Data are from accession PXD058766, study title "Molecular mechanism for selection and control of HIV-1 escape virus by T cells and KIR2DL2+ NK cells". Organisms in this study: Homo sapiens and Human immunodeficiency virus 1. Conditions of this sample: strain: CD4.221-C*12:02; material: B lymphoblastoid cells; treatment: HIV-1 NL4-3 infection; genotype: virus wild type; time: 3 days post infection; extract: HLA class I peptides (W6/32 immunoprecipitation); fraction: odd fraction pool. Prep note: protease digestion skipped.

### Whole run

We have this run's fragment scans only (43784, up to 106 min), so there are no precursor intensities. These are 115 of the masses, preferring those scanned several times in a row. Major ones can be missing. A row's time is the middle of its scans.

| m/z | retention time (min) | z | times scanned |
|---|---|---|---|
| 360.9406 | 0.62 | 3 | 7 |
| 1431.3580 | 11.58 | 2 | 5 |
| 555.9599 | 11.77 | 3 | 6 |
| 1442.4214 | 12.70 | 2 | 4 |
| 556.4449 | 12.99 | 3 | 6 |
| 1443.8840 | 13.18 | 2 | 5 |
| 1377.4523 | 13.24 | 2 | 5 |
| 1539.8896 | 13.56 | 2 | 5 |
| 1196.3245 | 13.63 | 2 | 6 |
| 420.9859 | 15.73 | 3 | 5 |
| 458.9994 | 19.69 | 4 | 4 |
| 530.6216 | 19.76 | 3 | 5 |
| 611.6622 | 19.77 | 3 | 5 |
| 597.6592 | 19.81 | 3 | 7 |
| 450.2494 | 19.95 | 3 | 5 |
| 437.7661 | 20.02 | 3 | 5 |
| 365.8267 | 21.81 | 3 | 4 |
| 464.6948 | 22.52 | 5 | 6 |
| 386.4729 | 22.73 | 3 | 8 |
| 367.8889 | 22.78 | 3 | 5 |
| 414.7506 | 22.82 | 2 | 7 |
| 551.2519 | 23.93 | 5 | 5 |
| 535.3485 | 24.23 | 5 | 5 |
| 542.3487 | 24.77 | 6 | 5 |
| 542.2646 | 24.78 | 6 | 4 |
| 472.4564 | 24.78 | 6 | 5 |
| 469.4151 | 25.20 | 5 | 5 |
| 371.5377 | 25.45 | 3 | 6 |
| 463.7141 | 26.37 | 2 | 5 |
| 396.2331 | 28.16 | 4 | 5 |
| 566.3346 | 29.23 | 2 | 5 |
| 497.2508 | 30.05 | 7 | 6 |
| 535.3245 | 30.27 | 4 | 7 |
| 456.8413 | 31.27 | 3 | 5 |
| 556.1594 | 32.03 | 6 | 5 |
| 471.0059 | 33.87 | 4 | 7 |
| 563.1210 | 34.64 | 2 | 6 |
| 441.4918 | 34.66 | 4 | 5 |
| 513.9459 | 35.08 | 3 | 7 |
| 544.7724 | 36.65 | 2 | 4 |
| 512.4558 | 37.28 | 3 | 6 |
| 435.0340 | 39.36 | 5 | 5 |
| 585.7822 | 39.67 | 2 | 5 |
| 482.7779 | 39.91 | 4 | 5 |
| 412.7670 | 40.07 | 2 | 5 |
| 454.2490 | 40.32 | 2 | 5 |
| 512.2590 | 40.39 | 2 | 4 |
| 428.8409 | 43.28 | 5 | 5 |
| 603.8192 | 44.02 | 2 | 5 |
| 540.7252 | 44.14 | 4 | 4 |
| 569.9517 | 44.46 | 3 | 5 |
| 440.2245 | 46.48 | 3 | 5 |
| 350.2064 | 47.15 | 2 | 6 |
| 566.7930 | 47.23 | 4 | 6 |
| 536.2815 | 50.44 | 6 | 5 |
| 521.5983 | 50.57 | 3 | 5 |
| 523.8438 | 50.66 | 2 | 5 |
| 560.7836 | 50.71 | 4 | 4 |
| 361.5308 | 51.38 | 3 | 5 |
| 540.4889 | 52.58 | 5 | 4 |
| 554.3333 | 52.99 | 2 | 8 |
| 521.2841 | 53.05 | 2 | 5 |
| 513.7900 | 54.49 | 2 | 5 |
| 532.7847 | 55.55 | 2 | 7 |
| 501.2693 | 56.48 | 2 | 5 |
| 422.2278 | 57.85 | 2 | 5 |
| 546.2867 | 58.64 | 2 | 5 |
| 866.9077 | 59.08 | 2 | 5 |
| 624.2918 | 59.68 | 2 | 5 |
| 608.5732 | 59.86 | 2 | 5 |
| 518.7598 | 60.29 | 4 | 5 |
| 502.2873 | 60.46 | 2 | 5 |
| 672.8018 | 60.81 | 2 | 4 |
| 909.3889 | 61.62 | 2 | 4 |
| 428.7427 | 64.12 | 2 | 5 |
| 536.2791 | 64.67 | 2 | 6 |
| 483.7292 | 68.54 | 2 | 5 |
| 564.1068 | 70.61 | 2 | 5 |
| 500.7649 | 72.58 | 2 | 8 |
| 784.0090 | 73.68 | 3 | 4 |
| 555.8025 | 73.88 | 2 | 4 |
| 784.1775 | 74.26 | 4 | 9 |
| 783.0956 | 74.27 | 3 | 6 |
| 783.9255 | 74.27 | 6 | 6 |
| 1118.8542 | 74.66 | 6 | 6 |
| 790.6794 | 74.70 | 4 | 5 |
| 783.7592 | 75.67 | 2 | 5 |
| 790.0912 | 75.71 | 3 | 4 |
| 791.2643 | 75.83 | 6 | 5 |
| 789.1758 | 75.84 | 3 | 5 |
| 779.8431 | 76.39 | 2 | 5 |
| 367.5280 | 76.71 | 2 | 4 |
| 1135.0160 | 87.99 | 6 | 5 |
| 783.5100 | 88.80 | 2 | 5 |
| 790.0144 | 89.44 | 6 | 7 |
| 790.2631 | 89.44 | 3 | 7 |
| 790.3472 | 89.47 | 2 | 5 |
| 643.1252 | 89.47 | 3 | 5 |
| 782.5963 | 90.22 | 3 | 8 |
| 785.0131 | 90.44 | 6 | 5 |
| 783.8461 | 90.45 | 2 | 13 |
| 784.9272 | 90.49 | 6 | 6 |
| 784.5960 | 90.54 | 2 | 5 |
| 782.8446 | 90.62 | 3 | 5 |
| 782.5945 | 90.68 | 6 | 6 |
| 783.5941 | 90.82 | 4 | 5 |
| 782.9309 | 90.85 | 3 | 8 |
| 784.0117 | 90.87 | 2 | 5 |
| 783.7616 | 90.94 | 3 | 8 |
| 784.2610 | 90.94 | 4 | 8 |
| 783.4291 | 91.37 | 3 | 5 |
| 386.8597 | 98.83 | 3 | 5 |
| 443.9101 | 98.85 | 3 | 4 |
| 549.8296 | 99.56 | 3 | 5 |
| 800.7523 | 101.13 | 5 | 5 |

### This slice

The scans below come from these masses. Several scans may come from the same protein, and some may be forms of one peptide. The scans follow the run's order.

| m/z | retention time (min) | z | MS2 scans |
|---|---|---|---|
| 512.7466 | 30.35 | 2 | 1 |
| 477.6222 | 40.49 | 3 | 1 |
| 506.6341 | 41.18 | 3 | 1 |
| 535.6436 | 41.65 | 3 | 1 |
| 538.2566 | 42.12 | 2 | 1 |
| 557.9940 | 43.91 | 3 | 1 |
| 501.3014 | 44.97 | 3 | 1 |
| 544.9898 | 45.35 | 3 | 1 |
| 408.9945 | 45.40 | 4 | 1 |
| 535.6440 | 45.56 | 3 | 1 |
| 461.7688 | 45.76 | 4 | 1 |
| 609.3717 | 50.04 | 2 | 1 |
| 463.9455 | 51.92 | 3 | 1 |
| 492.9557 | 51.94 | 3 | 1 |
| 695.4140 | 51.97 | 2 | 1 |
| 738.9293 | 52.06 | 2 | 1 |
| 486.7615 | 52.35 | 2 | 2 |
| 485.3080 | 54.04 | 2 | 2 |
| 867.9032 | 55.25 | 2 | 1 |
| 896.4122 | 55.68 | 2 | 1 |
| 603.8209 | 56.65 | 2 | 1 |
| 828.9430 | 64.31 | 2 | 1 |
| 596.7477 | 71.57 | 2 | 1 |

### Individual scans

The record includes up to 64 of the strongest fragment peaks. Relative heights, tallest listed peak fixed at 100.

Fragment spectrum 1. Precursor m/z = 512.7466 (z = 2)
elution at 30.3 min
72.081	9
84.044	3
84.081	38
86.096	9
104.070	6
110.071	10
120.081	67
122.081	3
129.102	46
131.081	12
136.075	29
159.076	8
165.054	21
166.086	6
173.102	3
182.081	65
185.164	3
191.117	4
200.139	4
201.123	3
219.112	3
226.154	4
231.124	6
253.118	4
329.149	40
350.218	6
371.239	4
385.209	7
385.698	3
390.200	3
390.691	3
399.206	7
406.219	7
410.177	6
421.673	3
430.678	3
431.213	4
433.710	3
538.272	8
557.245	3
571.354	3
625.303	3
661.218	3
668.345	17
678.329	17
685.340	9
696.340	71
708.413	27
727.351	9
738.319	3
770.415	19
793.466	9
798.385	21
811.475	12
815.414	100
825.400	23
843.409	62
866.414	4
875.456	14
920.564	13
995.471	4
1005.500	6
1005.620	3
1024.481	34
Annotated peaks: y1 +Y at 182.081, y2 +F at 329.149, y7 at 738.319, y8 +K at 866.414, y8^2 at 433.710, b2 +SA at 159.076, b7 at 625.303, b8 +A at 696.340, b9 +F at 843.409, b4-H2O at 406.219, b8-H2O at 678.329, b9-H2O at 825.400, a2 at 131.081, a8 at 668.345, a9 at 815.414, parent at 1024.481, AF-CO internal at 191.117, AK internal at 200.139, AF internal at 219.112, imm(K-NH3) at 84.081, imm(H) at 110.071, imm(F) at 120.081, imm(Y) at 136.075
Putative peptide: SAKHGSGAFY [high, 98%]
From: Protein KTI12 homolog (KTI12, Q96EK9)

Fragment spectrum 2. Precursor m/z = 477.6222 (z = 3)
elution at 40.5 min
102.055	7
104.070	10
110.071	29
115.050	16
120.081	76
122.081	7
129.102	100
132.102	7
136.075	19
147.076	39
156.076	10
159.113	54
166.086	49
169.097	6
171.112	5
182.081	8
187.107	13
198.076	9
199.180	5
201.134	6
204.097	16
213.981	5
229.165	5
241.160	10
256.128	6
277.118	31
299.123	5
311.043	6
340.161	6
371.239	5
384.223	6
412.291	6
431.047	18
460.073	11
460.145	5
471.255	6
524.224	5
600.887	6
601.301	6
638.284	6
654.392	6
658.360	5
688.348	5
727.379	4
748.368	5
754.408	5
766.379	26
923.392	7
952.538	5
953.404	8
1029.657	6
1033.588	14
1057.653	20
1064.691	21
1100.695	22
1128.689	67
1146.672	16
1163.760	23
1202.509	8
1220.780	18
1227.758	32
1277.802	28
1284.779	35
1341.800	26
Annotated peaks: y2 +GA at 147.076, y3 +G at 204.097, b2^2 +KK at 129.102, b9 at 1057.653, b10 +A at 1128.689, b11 +V at 1227.758, b12 +G at 1284.779, b13 +G at 1341.800, b10-CH4SO at 1064.691, b11-CH4SO at 1163.760, b12-CH4SO at 1220.780, b13-CH4SO at 1277.802, a9 at 1029.657, a10 at 1100.695
Putative peptide: KKLTGRLM[+15.9949]LAVGGA [fairly high, 90%]
From: Solute carrier family 2, facilitated glucose transporter member 1 (SLC2A1, P11166)

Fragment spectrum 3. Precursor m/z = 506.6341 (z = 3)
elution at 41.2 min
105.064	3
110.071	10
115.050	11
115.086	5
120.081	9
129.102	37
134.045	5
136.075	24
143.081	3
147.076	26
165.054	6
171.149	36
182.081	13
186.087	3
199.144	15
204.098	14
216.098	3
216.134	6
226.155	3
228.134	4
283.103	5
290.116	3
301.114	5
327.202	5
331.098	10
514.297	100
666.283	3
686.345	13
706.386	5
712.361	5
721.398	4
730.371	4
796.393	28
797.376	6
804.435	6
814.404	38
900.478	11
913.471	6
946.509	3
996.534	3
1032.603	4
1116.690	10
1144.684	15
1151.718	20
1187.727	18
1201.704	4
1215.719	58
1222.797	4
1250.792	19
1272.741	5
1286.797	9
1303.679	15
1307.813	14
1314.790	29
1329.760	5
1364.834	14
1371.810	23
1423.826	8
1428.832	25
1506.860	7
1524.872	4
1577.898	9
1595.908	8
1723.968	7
Against scan 2, this peptide measures about 87.04 Da heavier. Recurring here: that scan's y2 and y3. Moved by the same mass: scan 2's b9 to 1144.684 (b10 here), b10 to 1215.719 (b11 here), b11 to 1314.790 (b12 here), b12 to 1371.810 (b13 here), b13 to 1428.832 (b14 here).
Annotated peaks: y2 +GA at 147.076, y3 +G at 204.098, b2 +SK at 216.134, b10 at 1144.684, b11 +A at 1215.719, b12 +V at 1314.790, b13 +G at 1371.810, b14 +G at 1428.832, y3-H2O at 186.087, b3-NH3 at 327.202, b11-CH4SO at 1151.718, b12-CH4SO at 1250.792, b13-CH4SO at 1307.813, b14-CH4SO at 1364.834, a10 at 1116.690, a11 at 1187.727, a12 at 1286.797, AVG internal at 228.134
Putative peptide: SKKLTGRLM[+15.9949]LAVGGA [fairly high, 90%]
From: Solute carrier family 2, facilitated glucose transporter member 1 (SLC2A1, P11166)

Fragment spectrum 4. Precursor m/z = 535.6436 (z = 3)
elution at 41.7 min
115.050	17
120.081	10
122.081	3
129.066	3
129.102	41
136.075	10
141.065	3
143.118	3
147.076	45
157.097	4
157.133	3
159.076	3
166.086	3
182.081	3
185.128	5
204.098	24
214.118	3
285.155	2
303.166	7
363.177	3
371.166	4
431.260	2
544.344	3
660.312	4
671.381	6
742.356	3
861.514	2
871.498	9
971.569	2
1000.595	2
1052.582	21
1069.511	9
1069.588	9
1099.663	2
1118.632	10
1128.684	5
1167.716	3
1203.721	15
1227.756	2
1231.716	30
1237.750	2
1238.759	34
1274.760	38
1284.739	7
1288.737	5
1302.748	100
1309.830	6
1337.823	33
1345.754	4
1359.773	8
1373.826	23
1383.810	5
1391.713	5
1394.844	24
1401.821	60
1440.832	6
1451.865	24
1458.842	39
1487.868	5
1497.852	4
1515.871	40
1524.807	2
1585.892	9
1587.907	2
Against scan 3, this peptide measures about 87.03 Da heavier. The peaks in common include that scan's y2 and y3. Shifted by that mass: that scan's b2 to 303.166 (b3 here), b10 to 1231.716 (b11 here), b11 to 1302.748 (b12 here), b12 to 1401.821 (b13 here), b13 to 1458.842 (b14 here).
Annotated peaks: y2 +GA at 147.076, y3 +G at 204.098, b3 +SSK at 303.166, b4 +K at 431.260, b5 +L at 544.344, b10 at 1118.632, b11 +L at 1231.716, b12 +A at 1302.748, b13 +V at 1401.821, b14 +G at 1458.842, b15 +G at 1515.871, y2-H2O at 129.066, y13-CH4SO at 1238.759, b3-H2O at 285.155, b11-CH4SO at 1167.716, b12-H2O at 1284.739, b13-CH4SO at 1337.823, b13-H2O at 1383.810, b14-CH4SO at 1394.844, b14-H2O at 1440.832, b15-CH4SO at 1451.865, b15-H2O at 1497.852, a11 at 1203.721, a12 at 1274.760, a13 at 1373.826, a15 at 1487.868, GG internal at 115.050, VG-CO internal at 129.102, TG-H2O internal at 141.065, VG internal at 157.097, LA-CO internal at 157.133, TG internal at 159.076, LA internal at 185.128, VGG internal at 214.118
Putative peptide: SSKKLTGRLM[+15.9949]LAVGGA [high, 99%]
From: Solute carrier family 2, facilitated glucose transporter member 1 (SLC2A1, P11166)

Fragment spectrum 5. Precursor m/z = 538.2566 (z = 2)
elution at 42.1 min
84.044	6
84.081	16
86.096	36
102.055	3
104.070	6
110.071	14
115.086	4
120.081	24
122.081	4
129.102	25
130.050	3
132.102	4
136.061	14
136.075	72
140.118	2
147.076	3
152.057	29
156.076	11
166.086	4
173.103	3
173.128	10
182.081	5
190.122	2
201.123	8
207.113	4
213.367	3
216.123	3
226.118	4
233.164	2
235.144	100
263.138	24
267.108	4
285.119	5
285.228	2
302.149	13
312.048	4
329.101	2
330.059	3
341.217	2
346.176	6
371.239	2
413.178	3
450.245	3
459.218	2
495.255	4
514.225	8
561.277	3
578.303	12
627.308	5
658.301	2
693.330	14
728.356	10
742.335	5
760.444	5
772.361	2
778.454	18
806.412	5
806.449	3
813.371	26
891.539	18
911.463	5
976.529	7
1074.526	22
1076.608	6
Annotated peaks: y1 +H at 156.076, y2 +E at 285.119, y3 +Q at 413.178, y4 +T at 514.225, y5 +I at 627.308, y6 +D at 742.335, y7 +A at 813.371, b2 +YV at 263.138, y2-H2O at 267.108, a2 at 235.144, imm(E-H2O) at 84.044, imm(L/I) at 86.096, imm(E) at 102.055, imm(H) at 110.071, imm(Y) at 136.075
Putative peptide: YVADITQEH [high, 99%]
From: Hippocampus abundant transcript 1 protein (MFSD14A, Q96MC6)

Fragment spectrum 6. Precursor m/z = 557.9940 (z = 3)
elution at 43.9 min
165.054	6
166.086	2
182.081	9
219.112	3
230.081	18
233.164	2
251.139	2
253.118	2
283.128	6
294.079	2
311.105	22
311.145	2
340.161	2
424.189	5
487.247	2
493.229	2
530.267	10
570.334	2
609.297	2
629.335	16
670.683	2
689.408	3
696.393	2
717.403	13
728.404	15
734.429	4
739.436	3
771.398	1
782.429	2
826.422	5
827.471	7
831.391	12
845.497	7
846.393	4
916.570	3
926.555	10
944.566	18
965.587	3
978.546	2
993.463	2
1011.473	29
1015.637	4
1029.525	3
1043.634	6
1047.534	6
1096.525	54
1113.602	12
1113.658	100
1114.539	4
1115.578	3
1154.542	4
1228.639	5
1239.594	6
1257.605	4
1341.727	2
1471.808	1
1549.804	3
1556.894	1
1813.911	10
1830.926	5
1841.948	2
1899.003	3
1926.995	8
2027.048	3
Annotated peaks: y5 at 530.267, y6 +V at 629.335, y7 +V at 728.404, y8 +V at 827.471, b6 at 570.334, b7 +F at 717.403, b8 +K at 845.497, b9 +V at 944.566, b10 +V at 1043.634, b15 at 1556.894, b9-H2O at 926.555, a7 at 689.408, a9 at 916.570, a10 at 1015.637
Putative peptide: RLVGSGFKVVVGSRNP [fairly high, 90%]
From: Metalloreductase STEAP3 (STEAP3, Q658P3)

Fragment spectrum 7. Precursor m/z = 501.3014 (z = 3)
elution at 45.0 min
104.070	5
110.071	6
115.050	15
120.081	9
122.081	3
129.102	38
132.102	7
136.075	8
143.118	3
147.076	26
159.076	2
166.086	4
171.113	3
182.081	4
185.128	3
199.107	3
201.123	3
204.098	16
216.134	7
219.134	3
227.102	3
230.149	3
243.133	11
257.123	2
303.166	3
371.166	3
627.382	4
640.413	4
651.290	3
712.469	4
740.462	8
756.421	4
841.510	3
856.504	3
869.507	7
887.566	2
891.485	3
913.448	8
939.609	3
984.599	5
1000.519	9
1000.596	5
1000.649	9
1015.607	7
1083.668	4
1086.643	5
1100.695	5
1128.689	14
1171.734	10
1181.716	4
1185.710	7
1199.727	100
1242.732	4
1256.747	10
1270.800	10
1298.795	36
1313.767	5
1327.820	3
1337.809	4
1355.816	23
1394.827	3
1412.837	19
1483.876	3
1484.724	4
Against scan 3, this peptide measures about 16.00 Da lighter. Recurring here: scan 3's b2, y2 and y3. Moved by the same mass: that scan's b10 to 1128.689, b11 to 1199.727, b12 to 1298.795, b13 to 1355.816, b14 to 1412.837.
Annotated peaks: y2 +GA at 147.076, y3 +G at 204.098, y4 +V at 303.166, b2 +SK at 216.134, b9 at 1015.607, b10 +L at 1128.689, b11 +A at 1199.727, b12 +V at 1298.795, b13 +G at 1355.816, b14 +G at 1412.837, b2-NH3 at 199.107, b11-H2O at 1181.716, b13-H2O at 1337.809, b14-H2O at 1394.827, a10 at 1100.695, a11 at 1171.734, a12 at 1270.800, a13 at 1327.820, GG internal at 115.050, AV-CO internal at 143.118, TG internal at 159.076, AV internal at 171.113, LA internal at 185.128
Putative peptide: SKKLTGRLMLAVGGA [high, 99%]
From: Solute carrier family 2, facilitated glucose transporter member 1 (SLC2A1, P11166)

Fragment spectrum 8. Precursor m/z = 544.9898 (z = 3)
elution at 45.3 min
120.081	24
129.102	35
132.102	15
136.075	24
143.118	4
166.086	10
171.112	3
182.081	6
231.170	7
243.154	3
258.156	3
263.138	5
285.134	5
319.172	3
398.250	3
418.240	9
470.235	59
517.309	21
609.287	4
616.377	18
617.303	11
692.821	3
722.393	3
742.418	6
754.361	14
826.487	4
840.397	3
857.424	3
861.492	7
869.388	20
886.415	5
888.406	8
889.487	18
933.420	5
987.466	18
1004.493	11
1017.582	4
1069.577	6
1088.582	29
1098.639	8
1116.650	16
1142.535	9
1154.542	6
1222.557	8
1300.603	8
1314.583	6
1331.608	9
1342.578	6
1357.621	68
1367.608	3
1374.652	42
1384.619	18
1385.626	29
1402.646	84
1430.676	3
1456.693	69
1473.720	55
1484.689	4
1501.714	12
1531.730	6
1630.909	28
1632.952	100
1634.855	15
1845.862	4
Annotated peaks: y3 +GSR at 319.172, y4 +V at 418.240, y5 +V at 517.309, y6 +V at 616.377, b8 at 742.418, b9 +F at 889.487, b10 +K at 1017.582, b11 +V at 1116.650, b11-H2O at 1098.639, a9 at 861.492, parent at 1632.952, imm(F) at 120.081
Putative peptide: ATRLVGSGFKVVVGSR [fairly high, 90%]
From: Metalloreductase STEAP3 (STEAP3, Q658P3)

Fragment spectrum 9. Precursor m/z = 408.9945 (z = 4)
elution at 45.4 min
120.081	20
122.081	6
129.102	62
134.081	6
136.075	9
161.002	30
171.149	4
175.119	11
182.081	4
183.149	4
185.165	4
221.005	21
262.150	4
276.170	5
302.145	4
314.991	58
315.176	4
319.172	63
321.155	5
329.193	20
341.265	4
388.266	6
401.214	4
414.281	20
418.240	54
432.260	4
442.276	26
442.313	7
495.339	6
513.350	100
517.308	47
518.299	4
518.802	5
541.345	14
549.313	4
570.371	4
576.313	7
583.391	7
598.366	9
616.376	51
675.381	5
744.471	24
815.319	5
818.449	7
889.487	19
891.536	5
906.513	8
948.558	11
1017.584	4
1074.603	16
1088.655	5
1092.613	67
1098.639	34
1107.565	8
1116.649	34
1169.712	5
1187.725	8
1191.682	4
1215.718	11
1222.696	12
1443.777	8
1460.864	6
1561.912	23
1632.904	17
The same neutral mass as scan 8, at another charge and at about the same time. The peaks in common include that scan's b9, b10, b11, y3, y4, y5 and y6.
Annotated peaks: y1 +R at 175.119, y2 +S at 262.150, y3 +G at 319.172, y4 +V at 418.240, y5 +V at 517.308, y6 +V at 616.376, y7 +K at 744.471, y8 +F at 891.536, y9 +G at 948.558, y10^2 +S at 518.299, y11 +G at 1092.613, y12 +V at 1191.682, y14 +RL at 1460.864, y15 +T at 1561.912, b3 +ATR at 329.193, b4 +L at 442.276, b5 +V at 541.345, b6 +G at 598.366, b9 +SGF at 889.487, b10 +K at 1017.584, b11 +V at 1116.649, b12 +V at 1215.718, y3-NH3 at 302.145, y4-NH3 at 401.214, y11-H2O at 1074.603, b11-H2O at 1098.639, a4 at 414.281, a5 at 513.350, a6 at 570.371, a11 at 1088.655, a12 at 1187.725, FK internal at 276.170, GFKV internal at 432.260, imm(F) at 120.081, y10^2 M+1 at 518.802
Putative peptide: ATRLVGSGFKVVVGSR [high, 99%]
From: Metalloreductase STEAP3 (STEAP3, Q658P3)

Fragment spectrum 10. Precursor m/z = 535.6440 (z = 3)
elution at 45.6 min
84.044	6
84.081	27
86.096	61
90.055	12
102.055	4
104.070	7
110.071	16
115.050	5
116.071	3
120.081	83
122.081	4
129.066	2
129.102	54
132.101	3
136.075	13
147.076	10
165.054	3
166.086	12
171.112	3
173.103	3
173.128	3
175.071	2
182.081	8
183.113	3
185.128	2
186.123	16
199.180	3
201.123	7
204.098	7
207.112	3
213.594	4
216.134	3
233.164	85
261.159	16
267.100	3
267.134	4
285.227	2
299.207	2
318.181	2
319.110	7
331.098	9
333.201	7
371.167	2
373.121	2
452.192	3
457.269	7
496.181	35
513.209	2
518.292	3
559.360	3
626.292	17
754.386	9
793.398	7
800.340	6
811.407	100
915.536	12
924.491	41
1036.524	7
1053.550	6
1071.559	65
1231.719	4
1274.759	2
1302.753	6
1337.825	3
Same precursor as scan 4, but 4 min later. The peaks in common include that scan's b11, b12, y2 and y3.
Annotated peaks: y1 +A at 90.055, y2 +G at 147.076, y3 +G at 204.098, b2 +SS at 175.071, b4^2 +KK at 216.134, b11 at 1231.719, b12 +A at 1302.753, y2-H2O at 129.066, b13-CH4SO at 1337.825, a12 at 1274.759, imm(K-NH3) at 84.081, imm(L/I) at 86.096
Putative peptide: SSKKLTGRLM[+15.9949]LAVGGA [fairly high, 90%]
From: Solute carrier family 2, facilitated glucose transporter member 1 (SLC2A1, P11166)

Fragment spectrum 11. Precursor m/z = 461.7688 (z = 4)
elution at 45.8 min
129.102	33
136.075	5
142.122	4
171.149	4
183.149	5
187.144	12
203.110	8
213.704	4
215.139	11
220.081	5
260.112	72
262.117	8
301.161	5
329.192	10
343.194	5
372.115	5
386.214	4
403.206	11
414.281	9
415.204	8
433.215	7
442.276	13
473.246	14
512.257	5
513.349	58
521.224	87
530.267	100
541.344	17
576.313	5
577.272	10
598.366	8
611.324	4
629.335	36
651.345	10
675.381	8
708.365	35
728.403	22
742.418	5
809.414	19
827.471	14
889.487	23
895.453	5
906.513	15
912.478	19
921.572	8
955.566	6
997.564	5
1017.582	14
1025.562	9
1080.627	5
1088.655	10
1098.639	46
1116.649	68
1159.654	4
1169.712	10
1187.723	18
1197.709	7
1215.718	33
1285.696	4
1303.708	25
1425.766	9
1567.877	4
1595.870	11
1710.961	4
Against scan 6, the neutral mass is about 172.09 Da heavier. Recurring here: that scan's y5, y6, y7 and y8. Moved by the same mass: scan 6's b6 to 742.418 (b8 here), b7 to 889.487 (b9 here), b8 to 1017.582 (b10 here), b9 to 1116.649 (b11 here), b10 to 1215.718 (b12 here).
Annotated peaks: y3 +RNP at 386.214, y4 +S at 473.246, y5 +G at 530.267, y6 +V at 629.335, y7 +V at 728.403, y8 +V at 827.471, y9 +K at 955.566, y11 +GF at 1159.654, y13 +GS at 1303.708, b3 +ATR at 329.192, b4 +L at 442.276, b5 +V at 541.344, b6 +G at 598.366, b8 +SG at 742.418, b9 +F at 889.487, b10 +K at 1017.582, b11 +V at 1116.649, b12 +V at 1215.718, y5-H2O at 512.257, y6-H2O at 611.324, y13-H2O at 1285.696, b11-H2O at 1098.639, b12-H2O at 1197.709, b17-H2O at 1710.961, a4 at 414.281, a5 at 513.349, a11 at 1088.655, a12 at 1187.723, GSR internal at 301.161, VVGS internal at 343.194, GSRN internal at 415.204
Putative peptide: ATRLVGSGFKVVVGSRNP [high, 99%]
From: Metalloreductase STEAP3 (STEAP3, Q658P3)

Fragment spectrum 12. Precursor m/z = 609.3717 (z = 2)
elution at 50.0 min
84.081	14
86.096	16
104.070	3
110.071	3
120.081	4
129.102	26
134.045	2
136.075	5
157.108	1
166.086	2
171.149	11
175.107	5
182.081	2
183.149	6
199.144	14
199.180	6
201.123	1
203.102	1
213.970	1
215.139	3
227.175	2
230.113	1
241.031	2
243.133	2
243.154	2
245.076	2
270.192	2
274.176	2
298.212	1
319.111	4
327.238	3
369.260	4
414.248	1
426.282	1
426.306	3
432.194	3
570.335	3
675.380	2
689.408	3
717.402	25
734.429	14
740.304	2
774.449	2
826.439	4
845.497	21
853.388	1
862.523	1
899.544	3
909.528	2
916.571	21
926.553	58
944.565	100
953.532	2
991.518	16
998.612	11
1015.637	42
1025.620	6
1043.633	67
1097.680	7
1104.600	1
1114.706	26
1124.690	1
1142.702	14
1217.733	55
Compared with scan 6, this peptide measures about 454.23 Da lighter. The peaks in common include scan 6's b6, b7, b8, b9 and b10. Shifted by that mass: that scan's y6 to 175.107 (y2 here), y7 to 274.176 (y3 here).
Annotated peaks: y2 +VG at 175.107, y3 +V at 274.176, b2 +RL at 270.192, b3 +V at 369.260, b4 +G at 426.282, b6 +SG at 570.335, b7 +F at 717.402, b8 +K at 845.497, b9 +V at 944.565, b10 +V at 1043.633, b11 +V at 1142.702, y8-H2O at 774.449, b8-H2O^2 at 414.248, b9-H2O at 926.553, b10-H2O at 1025.620, b11-H2O at 1124.690, a7 at 689.408, a9 at 916.571, a10 at 1015.637, a11 at 1114.706, parent at 1217.733, VV-CO internal at 171.149, VV internal at 199.144, VVV internal at 298.212, KVV internal at 327.238, KVVV internal at 426.306, imm(K-NH3) at 84.081, imm(L/I) at 86.096, imm(F) at 120.081
Putative peptide: RLVGSGFKVVVG [high, 99%]
From: Metalloreductase STEAP3 (STEAP3, Q658P3)

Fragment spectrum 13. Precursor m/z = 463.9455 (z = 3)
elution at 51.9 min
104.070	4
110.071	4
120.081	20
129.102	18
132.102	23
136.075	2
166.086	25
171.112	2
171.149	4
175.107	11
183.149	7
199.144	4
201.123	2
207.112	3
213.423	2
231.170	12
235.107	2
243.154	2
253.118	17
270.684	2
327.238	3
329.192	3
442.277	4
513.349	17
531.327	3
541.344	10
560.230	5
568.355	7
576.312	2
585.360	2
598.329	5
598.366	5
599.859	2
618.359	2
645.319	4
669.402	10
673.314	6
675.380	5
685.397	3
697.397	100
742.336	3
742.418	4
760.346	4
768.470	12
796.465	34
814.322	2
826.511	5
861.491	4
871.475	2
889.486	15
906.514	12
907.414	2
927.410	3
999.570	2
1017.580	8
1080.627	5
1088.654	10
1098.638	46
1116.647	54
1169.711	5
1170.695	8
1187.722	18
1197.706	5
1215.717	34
Against scan 12, this peptide measures about 172.09 Da heavier. The peaks in common include scan 12's y2. Shifted by that mass: scan 12's b2 to 442.277 (b4 here), b3 to 541.344 (b5 here), b4 to 598.366 (b6 here), b6 to 742.418 (b8 here), b7 to 889.486 (b9 here).
Annotated peaks: y2 +VG at 175.107, b3 +ATR at 329.192, b4 +L at 442.277, b5 +V at 541.344, b6 +G at 598.366, b7 +S at 685.397, b8 +G at 742.418, b9 +F at 889.486, b10 +K at 1017.580, b11 +V at 1116.647, b12 +V at 1215.717, b9-H2O at 871.475, b10-H2O at 999.570, b11-H2O at 1098.638, b12-H2O at 1197.706, a5 at 513.349, a9 at 861.491, a11 at 1088.654, a12 at 1187.722, KVV internal at 327.238, imm(F) at 120.081
Putative peptide: ATRLVGSGFKVVVG [high, 99%]
From: Metalloreductase STEAP3 (STEAP3, Q658P3)

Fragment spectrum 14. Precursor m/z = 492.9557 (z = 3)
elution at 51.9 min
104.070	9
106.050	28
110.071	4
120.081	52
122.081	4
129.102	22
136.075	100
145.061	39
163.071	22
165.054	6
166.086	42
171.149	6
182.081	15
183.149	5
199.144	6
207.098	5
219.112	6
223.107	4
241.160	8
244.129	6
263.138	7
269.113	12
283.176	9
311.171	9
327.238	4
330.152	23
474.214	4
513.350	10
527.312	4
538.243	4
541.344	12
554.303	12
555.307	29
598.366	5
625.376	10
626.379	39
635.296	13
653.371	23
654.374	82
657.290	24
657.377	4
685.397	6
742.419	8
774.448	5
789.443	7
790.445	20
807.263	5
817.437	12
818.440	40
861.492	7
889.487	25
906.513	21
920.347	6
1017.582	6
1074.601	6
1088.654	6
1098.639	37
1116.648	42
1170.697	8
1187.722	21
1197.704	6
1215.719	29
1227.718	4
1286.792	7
Against scan 13, this peptide measures about 87.03 Da heavier. The peaks in common include scan 13's b5, b6, b7, b8, b9, b10, b11 and b12.
Annotated peaks: y1 +S at 106.050, y2 +G at 163.071, b5 at 541.344, b6 +G at 598.366, b7 +S at 685.397, b8 +G at 742.419, b9 +F at 889.487, b10 +K at 1017.582, b11 +V at 1116.648, b12 +V at 1215.719, y2-H2O at 145.061, y3-H2O at 244.129, y8-H2O at 774.448, b11-H2O at 1098.639, b12-H2O at 1197.704, a5 at 513.350, a9 at 861.492, a11 at 1088.654, a12 at 1187.722, KVV internal at 327.238, imm(F) at 120.081
Putative peptide: ATRLVGSGFKVVVGS [high, 99%]
From: Metalloreductase STEAP3 (STEAP3, Q658P3)

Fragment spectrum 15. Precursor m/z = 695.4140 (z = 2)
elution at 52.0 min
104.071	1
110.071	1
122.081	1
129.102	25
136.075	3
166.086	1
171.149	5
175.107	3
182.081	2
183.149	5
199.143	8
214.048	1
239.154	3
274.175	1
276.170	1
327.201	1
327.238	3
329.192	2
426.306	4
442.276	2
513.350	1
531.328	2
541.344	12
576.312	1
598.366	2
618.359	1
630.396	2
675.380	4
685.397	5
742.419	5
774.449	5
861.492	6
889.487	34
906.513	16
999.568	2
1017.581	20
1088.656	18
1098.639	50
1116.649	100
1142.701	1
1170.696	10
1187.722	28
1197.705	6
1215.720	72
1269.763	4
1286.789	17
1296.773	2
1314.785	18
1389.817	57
Same neutral mass as scan 13, in a different charge state and at about the same time. Shared peaks include scan 13's b6, b7, b8, b9, b10, b11, b12 and y2.
Annotated peaks: y2 +VG at 175.107, y3 +V at 274.175, b3 +ATR at 329.192, b4 +L at 442.276, b5 +V at 541.344, b6 +G at 598.366, b7 +S at 685.397, b8 +G at 742.419, b9 +F at 889.487, b10 +K at 1017.581, b11 +V at 1116.649, b12 +V at 1215.720, b13 +V at 1314.785, y8-H2O at 774.449, b10-H2O at 999.568, b11-H2O at 1098.639, b12-H2O at 1197.705, b13-H2O at 1296.773, a5 at 513.350, a9 at 861.492, a11 at 1088.656, a12 at 1187.722, a13 at 1286.789, parent at 1389.817, VV-CO internal at 171.149, VV internal at 199.143, FK internal at 276.170, KVV internal at 327.238, KVVV internal at 426.306
Putative peptide: ATRLVGSGFKVVVG [high, 99%]
From: Metalloreductase STEAP3 (STEAP3, Q658P3)

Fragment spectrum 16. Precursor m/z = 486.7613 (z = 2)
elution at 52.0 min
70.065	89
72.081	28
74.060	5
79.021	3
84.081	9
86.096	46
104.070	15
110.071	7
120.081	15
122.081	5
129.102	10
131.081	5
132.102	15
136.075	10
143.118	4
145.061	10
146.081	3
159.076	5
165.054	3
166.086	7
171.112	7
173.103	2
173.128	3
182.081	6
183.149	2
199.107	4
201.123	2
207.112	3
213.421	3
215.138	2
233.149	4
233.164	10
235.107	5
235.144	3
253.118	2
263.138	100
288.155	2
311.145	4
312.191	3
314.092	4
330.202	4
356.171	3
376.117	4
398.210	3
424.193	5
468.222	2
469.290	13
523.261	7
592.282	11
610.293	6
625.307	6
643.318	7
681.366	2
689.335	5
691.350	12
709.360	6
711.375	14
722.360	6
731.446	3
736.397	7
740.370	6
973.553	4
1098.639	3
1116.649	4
Annotated peaks: y1 +L at 132.102, y2 +T at 233.149, y3 +P at 330.202, b3 +FAH at 356.171, b6 +SLS at 643.318, b7 +P at 740.370, y2-H2O at 215.138, y3-H2O at 312.191, y7-H2O at 736.397, b6-H2O at 625.307, b7-H2O at 722.360, SLS internal at 288.155, imm(P) at 70.065, imm(T) at 74.060, imm(L/I) at 86.096, imm(H) at 110.071, imm(F) at 120.081
Putative peptide: FAHSLSPTL [high, 99%]
From: Baculoviral IAP repeat-containing protein 2 (BIRC2, Q13490)

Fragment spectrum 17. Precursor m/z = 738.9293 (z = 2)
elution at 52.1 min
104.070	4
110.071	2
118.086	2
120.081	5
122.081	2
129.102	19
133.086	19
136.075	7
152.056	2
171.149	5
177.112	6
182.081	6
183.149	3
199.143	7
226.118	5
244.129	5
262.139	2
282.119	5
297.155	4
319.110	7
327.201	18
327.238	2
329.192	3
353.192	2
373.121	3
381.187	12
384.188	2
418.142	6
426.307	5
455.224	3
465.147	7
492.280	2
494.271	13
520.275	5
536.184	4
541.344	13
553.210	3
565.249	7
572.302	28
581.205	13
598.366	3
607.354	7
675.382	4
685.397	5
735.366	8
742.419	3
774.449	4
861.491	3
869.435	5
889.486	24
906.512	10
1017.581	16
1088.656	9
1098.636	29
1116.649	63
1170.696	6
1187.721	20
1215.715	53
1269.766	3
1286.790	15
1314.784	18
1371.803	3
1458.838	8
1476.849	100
The same neutral mass as scan 14, at another charge and at about the same time. Shared peaks include scan 14's b5, b6, b7, b8, b9, b10, b11 and b12.
Annotated peaks: y3 +VGS at 262.139, b3 +ATR at 329.192, b5 +LV at 541.344, b6 +G at 598.366, b7 +S at 685.397, b8 +G at 742.419, b9 +F at 889.486, b10 +K at 1017.581, b11 +V at 1116.649, b12 +V at 1215.715, b13 +V at 1314.784, b14 +G at 1371.803, y3-H2O at 244.129, y8-H2O at 774.449, b11-H2O at 1098.636, a9 at 861.491, a11 at 1088.656, a12 at 1187.721, a13 at 1286.790, parent at 1476.849, KVV internal at 327.238, KVVV internal at 426.307, imm(F) at 120.081
Putative peptide: ATRLVGSGFKVVVGS [high, 99%]
From: Metalloreductase STEAP3 (STEAP3, Q658P3)

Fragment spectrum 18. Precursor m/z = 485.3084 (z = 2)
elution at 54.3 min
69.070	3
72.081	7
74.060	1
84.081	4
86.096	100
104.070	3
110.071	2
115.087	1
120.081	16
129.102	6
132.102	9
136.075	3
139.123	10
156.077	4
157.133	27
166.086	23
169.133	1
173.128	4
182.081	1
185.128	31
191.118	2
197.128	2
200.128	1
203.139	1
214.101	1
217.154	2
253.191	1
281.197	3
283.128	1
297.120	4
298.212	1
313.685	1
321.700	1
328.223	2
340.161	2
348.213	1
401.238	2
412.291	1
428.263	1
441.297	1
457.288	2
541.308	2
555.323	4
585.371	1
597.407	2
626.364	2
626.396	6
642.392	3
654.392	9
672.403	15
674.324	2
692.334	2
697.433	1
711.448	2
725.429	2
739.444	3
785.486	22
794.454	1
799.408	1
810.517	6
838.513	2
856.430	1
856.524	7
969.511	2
Annotated peaks: y1 +L at 132.102, y3 +PV at 328.223, y5 +RT at 585.371, y6 +S at 672.403, y7 +I at 785.486, y8 +A at 856.524, b2 +IA at 185.128, b3 +I at 298.212, b6 +SRT at 642.392, b6^2 at 321.700, b7 +P at 739.444, b8 +V at 838.513, y6-H2O at 654.392, a2 at 157.133, a7 at 711.448, a8 at 810.517, PV-CO internal at 169.133, PV internal at 197.128, AISR internal at 428.263, imm(V) at 72.081, imm(T) at 74.060, imm(L/I) at 86.096
Putative peptide: IAISRTPVL [high, 99%]
From: Growth hormone-inducible transmembrane protein (GHITM, Q9H3K2)

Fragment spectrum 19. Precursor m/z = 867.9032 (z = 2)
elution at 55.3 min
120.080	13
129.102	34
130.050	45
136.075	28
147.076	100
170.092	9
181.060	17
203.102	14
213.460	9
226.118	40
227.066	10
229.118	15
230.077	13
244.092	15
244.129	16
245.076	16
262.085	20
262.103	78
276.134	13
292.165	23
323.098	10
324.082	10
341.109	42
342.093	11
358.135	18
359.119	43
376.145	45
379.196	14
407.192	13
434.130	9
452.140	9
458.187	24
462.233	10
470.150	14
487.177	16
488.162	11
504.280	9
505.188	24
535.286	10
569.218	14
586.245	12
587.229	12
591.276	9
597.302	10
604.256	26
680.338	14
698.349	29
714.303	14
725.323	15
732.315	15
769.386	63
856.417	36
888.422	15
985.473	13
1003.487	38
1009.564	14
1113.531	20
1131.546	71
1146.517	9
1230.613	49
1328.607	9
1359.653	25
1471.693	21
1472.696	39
Annotated peaks: y1 +Q at 147.076, y2 +D at 262.103, y3 +N at 376.145, y4 +E at 505.188, y5 +V at 604.256, y6 +Q at 732.315, y11 at 1328.607, b3 +GSV at 244.129, b4 +Y at 407.192, b5 +K at 535.286, b6 +Y at 698.349, b7 +A at 769.386, b8 +S at 856.417, b9 +F at 1003.487, b10 +Q at 1131.546, b11 +V at 1230.613, b12 +E at 1359.653, y1-NH3 at 130.050, y2-H2O at 244.092, y2-NH3 at 245.076, y3-H2O at 358.135, y3-NH3 at 359.119, y4-H2O at 487.177, y4-NH3 at 488.162, y5-H2O at 586.245, y5-NH3 at 587.229, y6-H2O at 714.303, b3-H2O at 226.118, b9-H2O at 985.473, b10-H2O at 1113.531, a4 at 379.196, VE internal at 229.118, ND internal at 230.077, FQ internal at 276.134, YK internal at 292.165, VEND internal at 458.187, SFQV internal at 462.233, imm(F) at 120.080, imm(Y) at 136.075
Putative peptide: GSVYKYASFQVENDQ [high, 99%]
From: Protein transport protein Sec24C (SEC24C, P53992)

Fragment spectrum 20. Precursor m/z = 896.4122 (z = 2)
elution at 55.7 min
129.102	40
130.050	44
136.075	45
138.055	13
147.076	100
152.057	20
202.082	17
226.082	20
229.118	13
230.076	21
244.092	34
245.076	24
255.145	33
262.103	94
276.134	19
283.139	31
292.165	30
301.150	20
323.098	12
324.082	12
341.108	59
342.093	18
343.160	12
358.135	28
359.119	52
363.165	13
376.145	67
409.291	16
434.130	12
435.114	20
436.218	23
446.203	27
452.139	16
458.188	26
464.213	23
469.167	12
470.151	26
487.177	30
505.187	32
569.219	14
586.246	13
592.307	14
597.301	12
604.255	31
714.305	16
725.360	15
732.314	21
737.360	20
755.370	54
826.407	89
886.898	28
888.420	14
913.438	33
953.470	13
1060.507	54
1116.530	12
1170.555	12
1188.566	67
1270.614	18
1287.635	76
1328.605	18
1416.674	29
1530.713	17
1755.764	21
Relative to scan 19, the neutral mass is about 57.02 Da heavier. The peaks in common include that scan's y1, y2, y3, y4, y5, y6 and y11. Shifted by that mass: that scan's b3 to 301.150 (b4 here), b4 to 464.213 (b5 here), b5 to 592.307 (b6 here), b6 to 755.370 (b7 here), b7 to 826.407 (b8 here).
Annotated peaks: y1 +Q at 147.076, y2 +D at 262.103, y3 +N at 376.145, y4 +E at 505.187, y5 +V at 604.255, y6 +Q at 732.314, y11 at 1328.605, b3 +GGS at 202.082, b4 +V at 301.150, b5 +Y at 464.213, b6 +K at 592.307, b7 +Y at 755.370, b8 +A at 826.407, b9 +S at 913.438, b10 +F at 1060.507, b11 +Q at 1188.566, b12 +V at 1287.635, b13 +E at 1416.674, b14 +N at 1530.713, y1-NH3 at 130.050, y2-H2O at 244.092, y2-NH3 at 245.076, y3-H2O at 358.135, y3-NH3 at 359.119, y4-H2O at 487.177, y5-H2O at 586.246, y6-H2O at 714.305, b4-H2O at 283.139, b5-H2O at 446.203, b7-H2O at 737.360, b11-H2O at 1170.555, b12-NH3 at 1270.614, a5 at 436.218, VE internal at 229.118, ND internal at 230.076, FQ internal at 276.134, YK internal at 292.165, VEN internal at 343.160, SFQ internal at 363.165, VEND internal at 458.188, imm(Y) at 136.075
Putative peptide: GGSVYKYASFQVENDQ [high, 99%]
From: Protein transport protein Sec24C (SEC24C, P53992)

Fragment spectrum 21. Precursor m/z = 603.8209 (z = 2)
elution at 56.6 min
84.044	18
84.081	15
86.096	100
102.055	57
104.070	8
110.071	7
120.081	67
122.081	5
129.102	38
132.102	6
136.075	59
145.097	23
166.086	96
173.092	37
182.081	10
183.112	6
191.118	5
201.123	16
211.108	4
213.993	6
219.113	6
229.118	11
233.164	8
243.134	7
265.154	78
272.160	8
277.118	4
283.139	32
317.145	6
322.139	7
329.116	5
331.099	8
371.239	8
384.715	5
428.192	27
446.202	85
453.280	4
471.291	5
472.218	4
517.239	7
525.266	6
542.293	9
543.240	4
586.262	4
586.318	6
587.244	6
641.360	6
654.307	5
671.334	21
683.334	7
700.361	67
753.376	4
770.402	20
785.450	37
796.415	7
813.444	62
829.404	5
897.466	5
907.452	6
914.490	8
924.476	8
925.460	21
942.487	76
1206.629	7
Annotated peaks: y1 +F at 166.086, y2 +V at 265.154, b2 +TA at 173.092, b3 +V at 272.160, b5 +KA at 471.291, b6 +D at 586.318, b7 +N at 700.361, b8 +I at 813.444, b9 +E at 942.487, b5-H2O at 453.280, b7-NH3 at 683.334, b8-NH3 at 796.415, b9-H2O at 924.476, b9-NH3 at 925.460, a2 at 145.097, a8 at 785.450, a9 at 914.490, parent at 1206.629, EV-CO internal at 201.123, EV-H2O internal at 211.108, EV internal at 229.118, IE internal at 243.134, imm(E-H2O) at 84.044, imm(K-NH3) at 84.081, imm(L/I) at 86.096, imm(E) at 102.055, imm(F) at 120.081
Putative peptide: TAVKADNIEVF [high, 99%]
From: Tripeptidyl-peptidase 2 (TPP2, P29144)

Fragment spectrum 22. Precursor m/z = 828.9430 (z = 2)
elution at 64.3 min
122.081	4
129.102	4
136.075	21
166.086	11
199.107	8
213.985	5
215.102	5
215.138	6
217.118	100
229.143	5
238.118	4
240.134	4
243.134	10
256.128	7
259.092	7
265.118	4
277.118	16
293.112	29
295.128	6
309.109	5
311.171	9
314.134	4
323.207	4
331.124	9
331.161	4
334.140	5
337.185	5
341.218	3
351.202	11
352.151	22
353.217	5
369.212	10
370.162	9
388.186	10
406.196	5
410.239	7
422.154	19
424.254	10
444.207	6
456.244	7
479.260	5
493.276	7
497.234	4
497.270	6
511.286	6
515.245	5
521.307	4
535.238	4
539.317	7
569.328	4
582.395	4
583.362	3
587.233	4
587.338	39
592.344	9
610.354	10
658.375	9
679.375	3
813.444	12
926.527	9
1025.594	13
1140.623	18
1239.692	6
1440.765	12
Annotated peaks: y2 +PT at 217.118, y3 +N at 331.161, b3 +SDQ at 331.124, b4 +L at 444.207, b5 +A at 515.245, b8 +GKI at 813.444, b9 +L at 926.527, b10 +V at 1025.594, b11 +D at 1140.623, b12 +V at 1239.692, b14 +SN at 1440.765, y2-H2O at 199.107, y3-NH3 at 314.134, b5-H2O at 497.234
Putative peptide: SDQLAGKILVDVSNPT [high, 99%]
From: Metalloreductase STEAP3 (STEAP3, Q658P3)

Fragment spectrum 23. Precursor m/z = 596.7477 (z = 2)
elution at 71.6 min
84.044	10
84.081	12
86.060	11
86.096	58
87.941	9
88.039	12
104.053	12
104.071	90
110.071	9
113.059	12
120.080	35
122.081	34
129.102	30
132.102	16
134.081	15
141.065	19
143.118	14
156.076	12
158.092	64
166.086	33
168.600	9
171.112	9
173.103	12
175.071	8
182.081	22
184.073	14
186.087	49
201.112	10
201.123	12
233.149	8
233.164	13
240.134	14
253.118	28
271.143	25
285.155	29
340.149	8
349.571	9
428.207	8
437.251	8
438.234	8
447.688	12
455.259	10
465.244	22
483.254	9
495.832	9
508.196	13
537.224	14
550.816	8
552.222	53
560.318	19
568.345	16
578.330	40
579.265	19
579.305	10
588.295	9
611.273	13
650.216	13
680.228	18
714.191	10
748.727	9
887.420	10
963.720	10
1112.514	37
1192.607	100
Annotated peaks: no ion series assigned
Putative peptide: unassigned

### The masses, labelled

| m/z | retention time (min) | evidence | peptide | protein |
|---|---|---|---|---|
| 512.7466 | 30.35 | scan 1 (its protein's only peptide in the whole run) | SAKHGSGAFY | KTI12 (rests on one peptide) |
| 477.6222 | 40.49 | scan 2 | KKLTGRLM[+15.9949]LAVGGA | SLC2A1 |
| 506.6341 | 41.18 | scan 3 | SKKLTGRLM[+15.9949]LAVGGA | SLC2A1 |
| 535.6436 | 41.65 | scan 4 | SSKKLTGRLM[+15.9949]LAVGGA | SLC2A1 |
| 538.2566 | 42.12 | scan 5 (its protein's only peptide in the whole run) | YVADITQEH | MFSD14A (rests on one peptide) |
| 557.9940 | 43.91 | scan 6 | RLVGSGFKVVVGSRNP | STEAP3 |
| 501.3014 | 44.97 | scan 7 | SKKLTGRLMLAVGGA | SLC2A1 |
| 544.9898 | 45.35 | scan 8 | ATRLVGSGFKVVVGSR | STEAP3 |
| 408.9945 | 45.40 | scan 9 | ATRLVGSGFKVVVGSR | STEAP3 |
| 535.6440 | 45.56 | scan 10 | SSKKLTGRLM[+15.9949]LAVGGA | SLC2A1 |
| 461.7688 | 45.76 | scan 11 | ATRLVGSGFKVVVGSRNP | STEAP3 |
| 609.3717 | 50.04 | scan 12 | RLVGSGFKVVVG | STEAP3 |
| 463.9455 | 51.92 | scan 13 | ATRLVGSGFKVVVG | STEAP3 |
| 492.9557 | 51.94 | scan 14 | ATRLVGSGFKVVVGS | STEAP3 |
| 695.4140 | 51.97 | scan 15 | ATRLVGSGFKVVVG | STEAP3 |
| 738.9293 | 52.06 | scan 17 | ATRLVGSGFKVVVGS | STEAP3 |
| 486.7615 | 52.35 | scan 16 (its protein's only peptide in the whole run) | FAHSLSPTL | BIRC2 (rests on one peptide) |
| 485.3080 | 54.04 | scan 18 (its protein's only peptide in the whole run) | IAISRTPVL | GHITM (rests on one peptide) |
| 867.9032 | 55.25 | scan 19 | GSVYKYASFQVENDQ | SEC24C |
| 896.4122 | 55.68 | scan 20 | GGSVYKYASFQVENDQ | SEC24C |
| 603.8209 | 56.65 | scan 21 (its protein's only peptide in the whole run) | TAVKADNIEVF | TPP2 (rests on one peptide) |
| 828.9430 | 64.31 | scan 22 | SDQLAGKILVDVSNPT | STEAP3 |
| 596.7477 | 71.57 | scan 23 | unlabelled | - |

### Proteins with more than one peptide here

- Scans 2, 3, 4, 7 and 10: 3 peptides of Solute carrier family 2, facilitated glucose transporter member 1 (SLC2A1, P11166). These scans cover residues 4-19 of its 492 residues.
- Scans 6, 8, 9, 11, 12, 13, 14, 15, 17 and 22: 7 peptides of Metalloreductase STEAP3 (STEAP3, Q658P3). These scans cover residues 44-61 and 103-118 of its 488 residues.
- Scans 19 and 20: 2 peptides of Protein transport protein Sec24C (SEC24C, P53992). These scans cover residues 717-732 of its 1094 residues.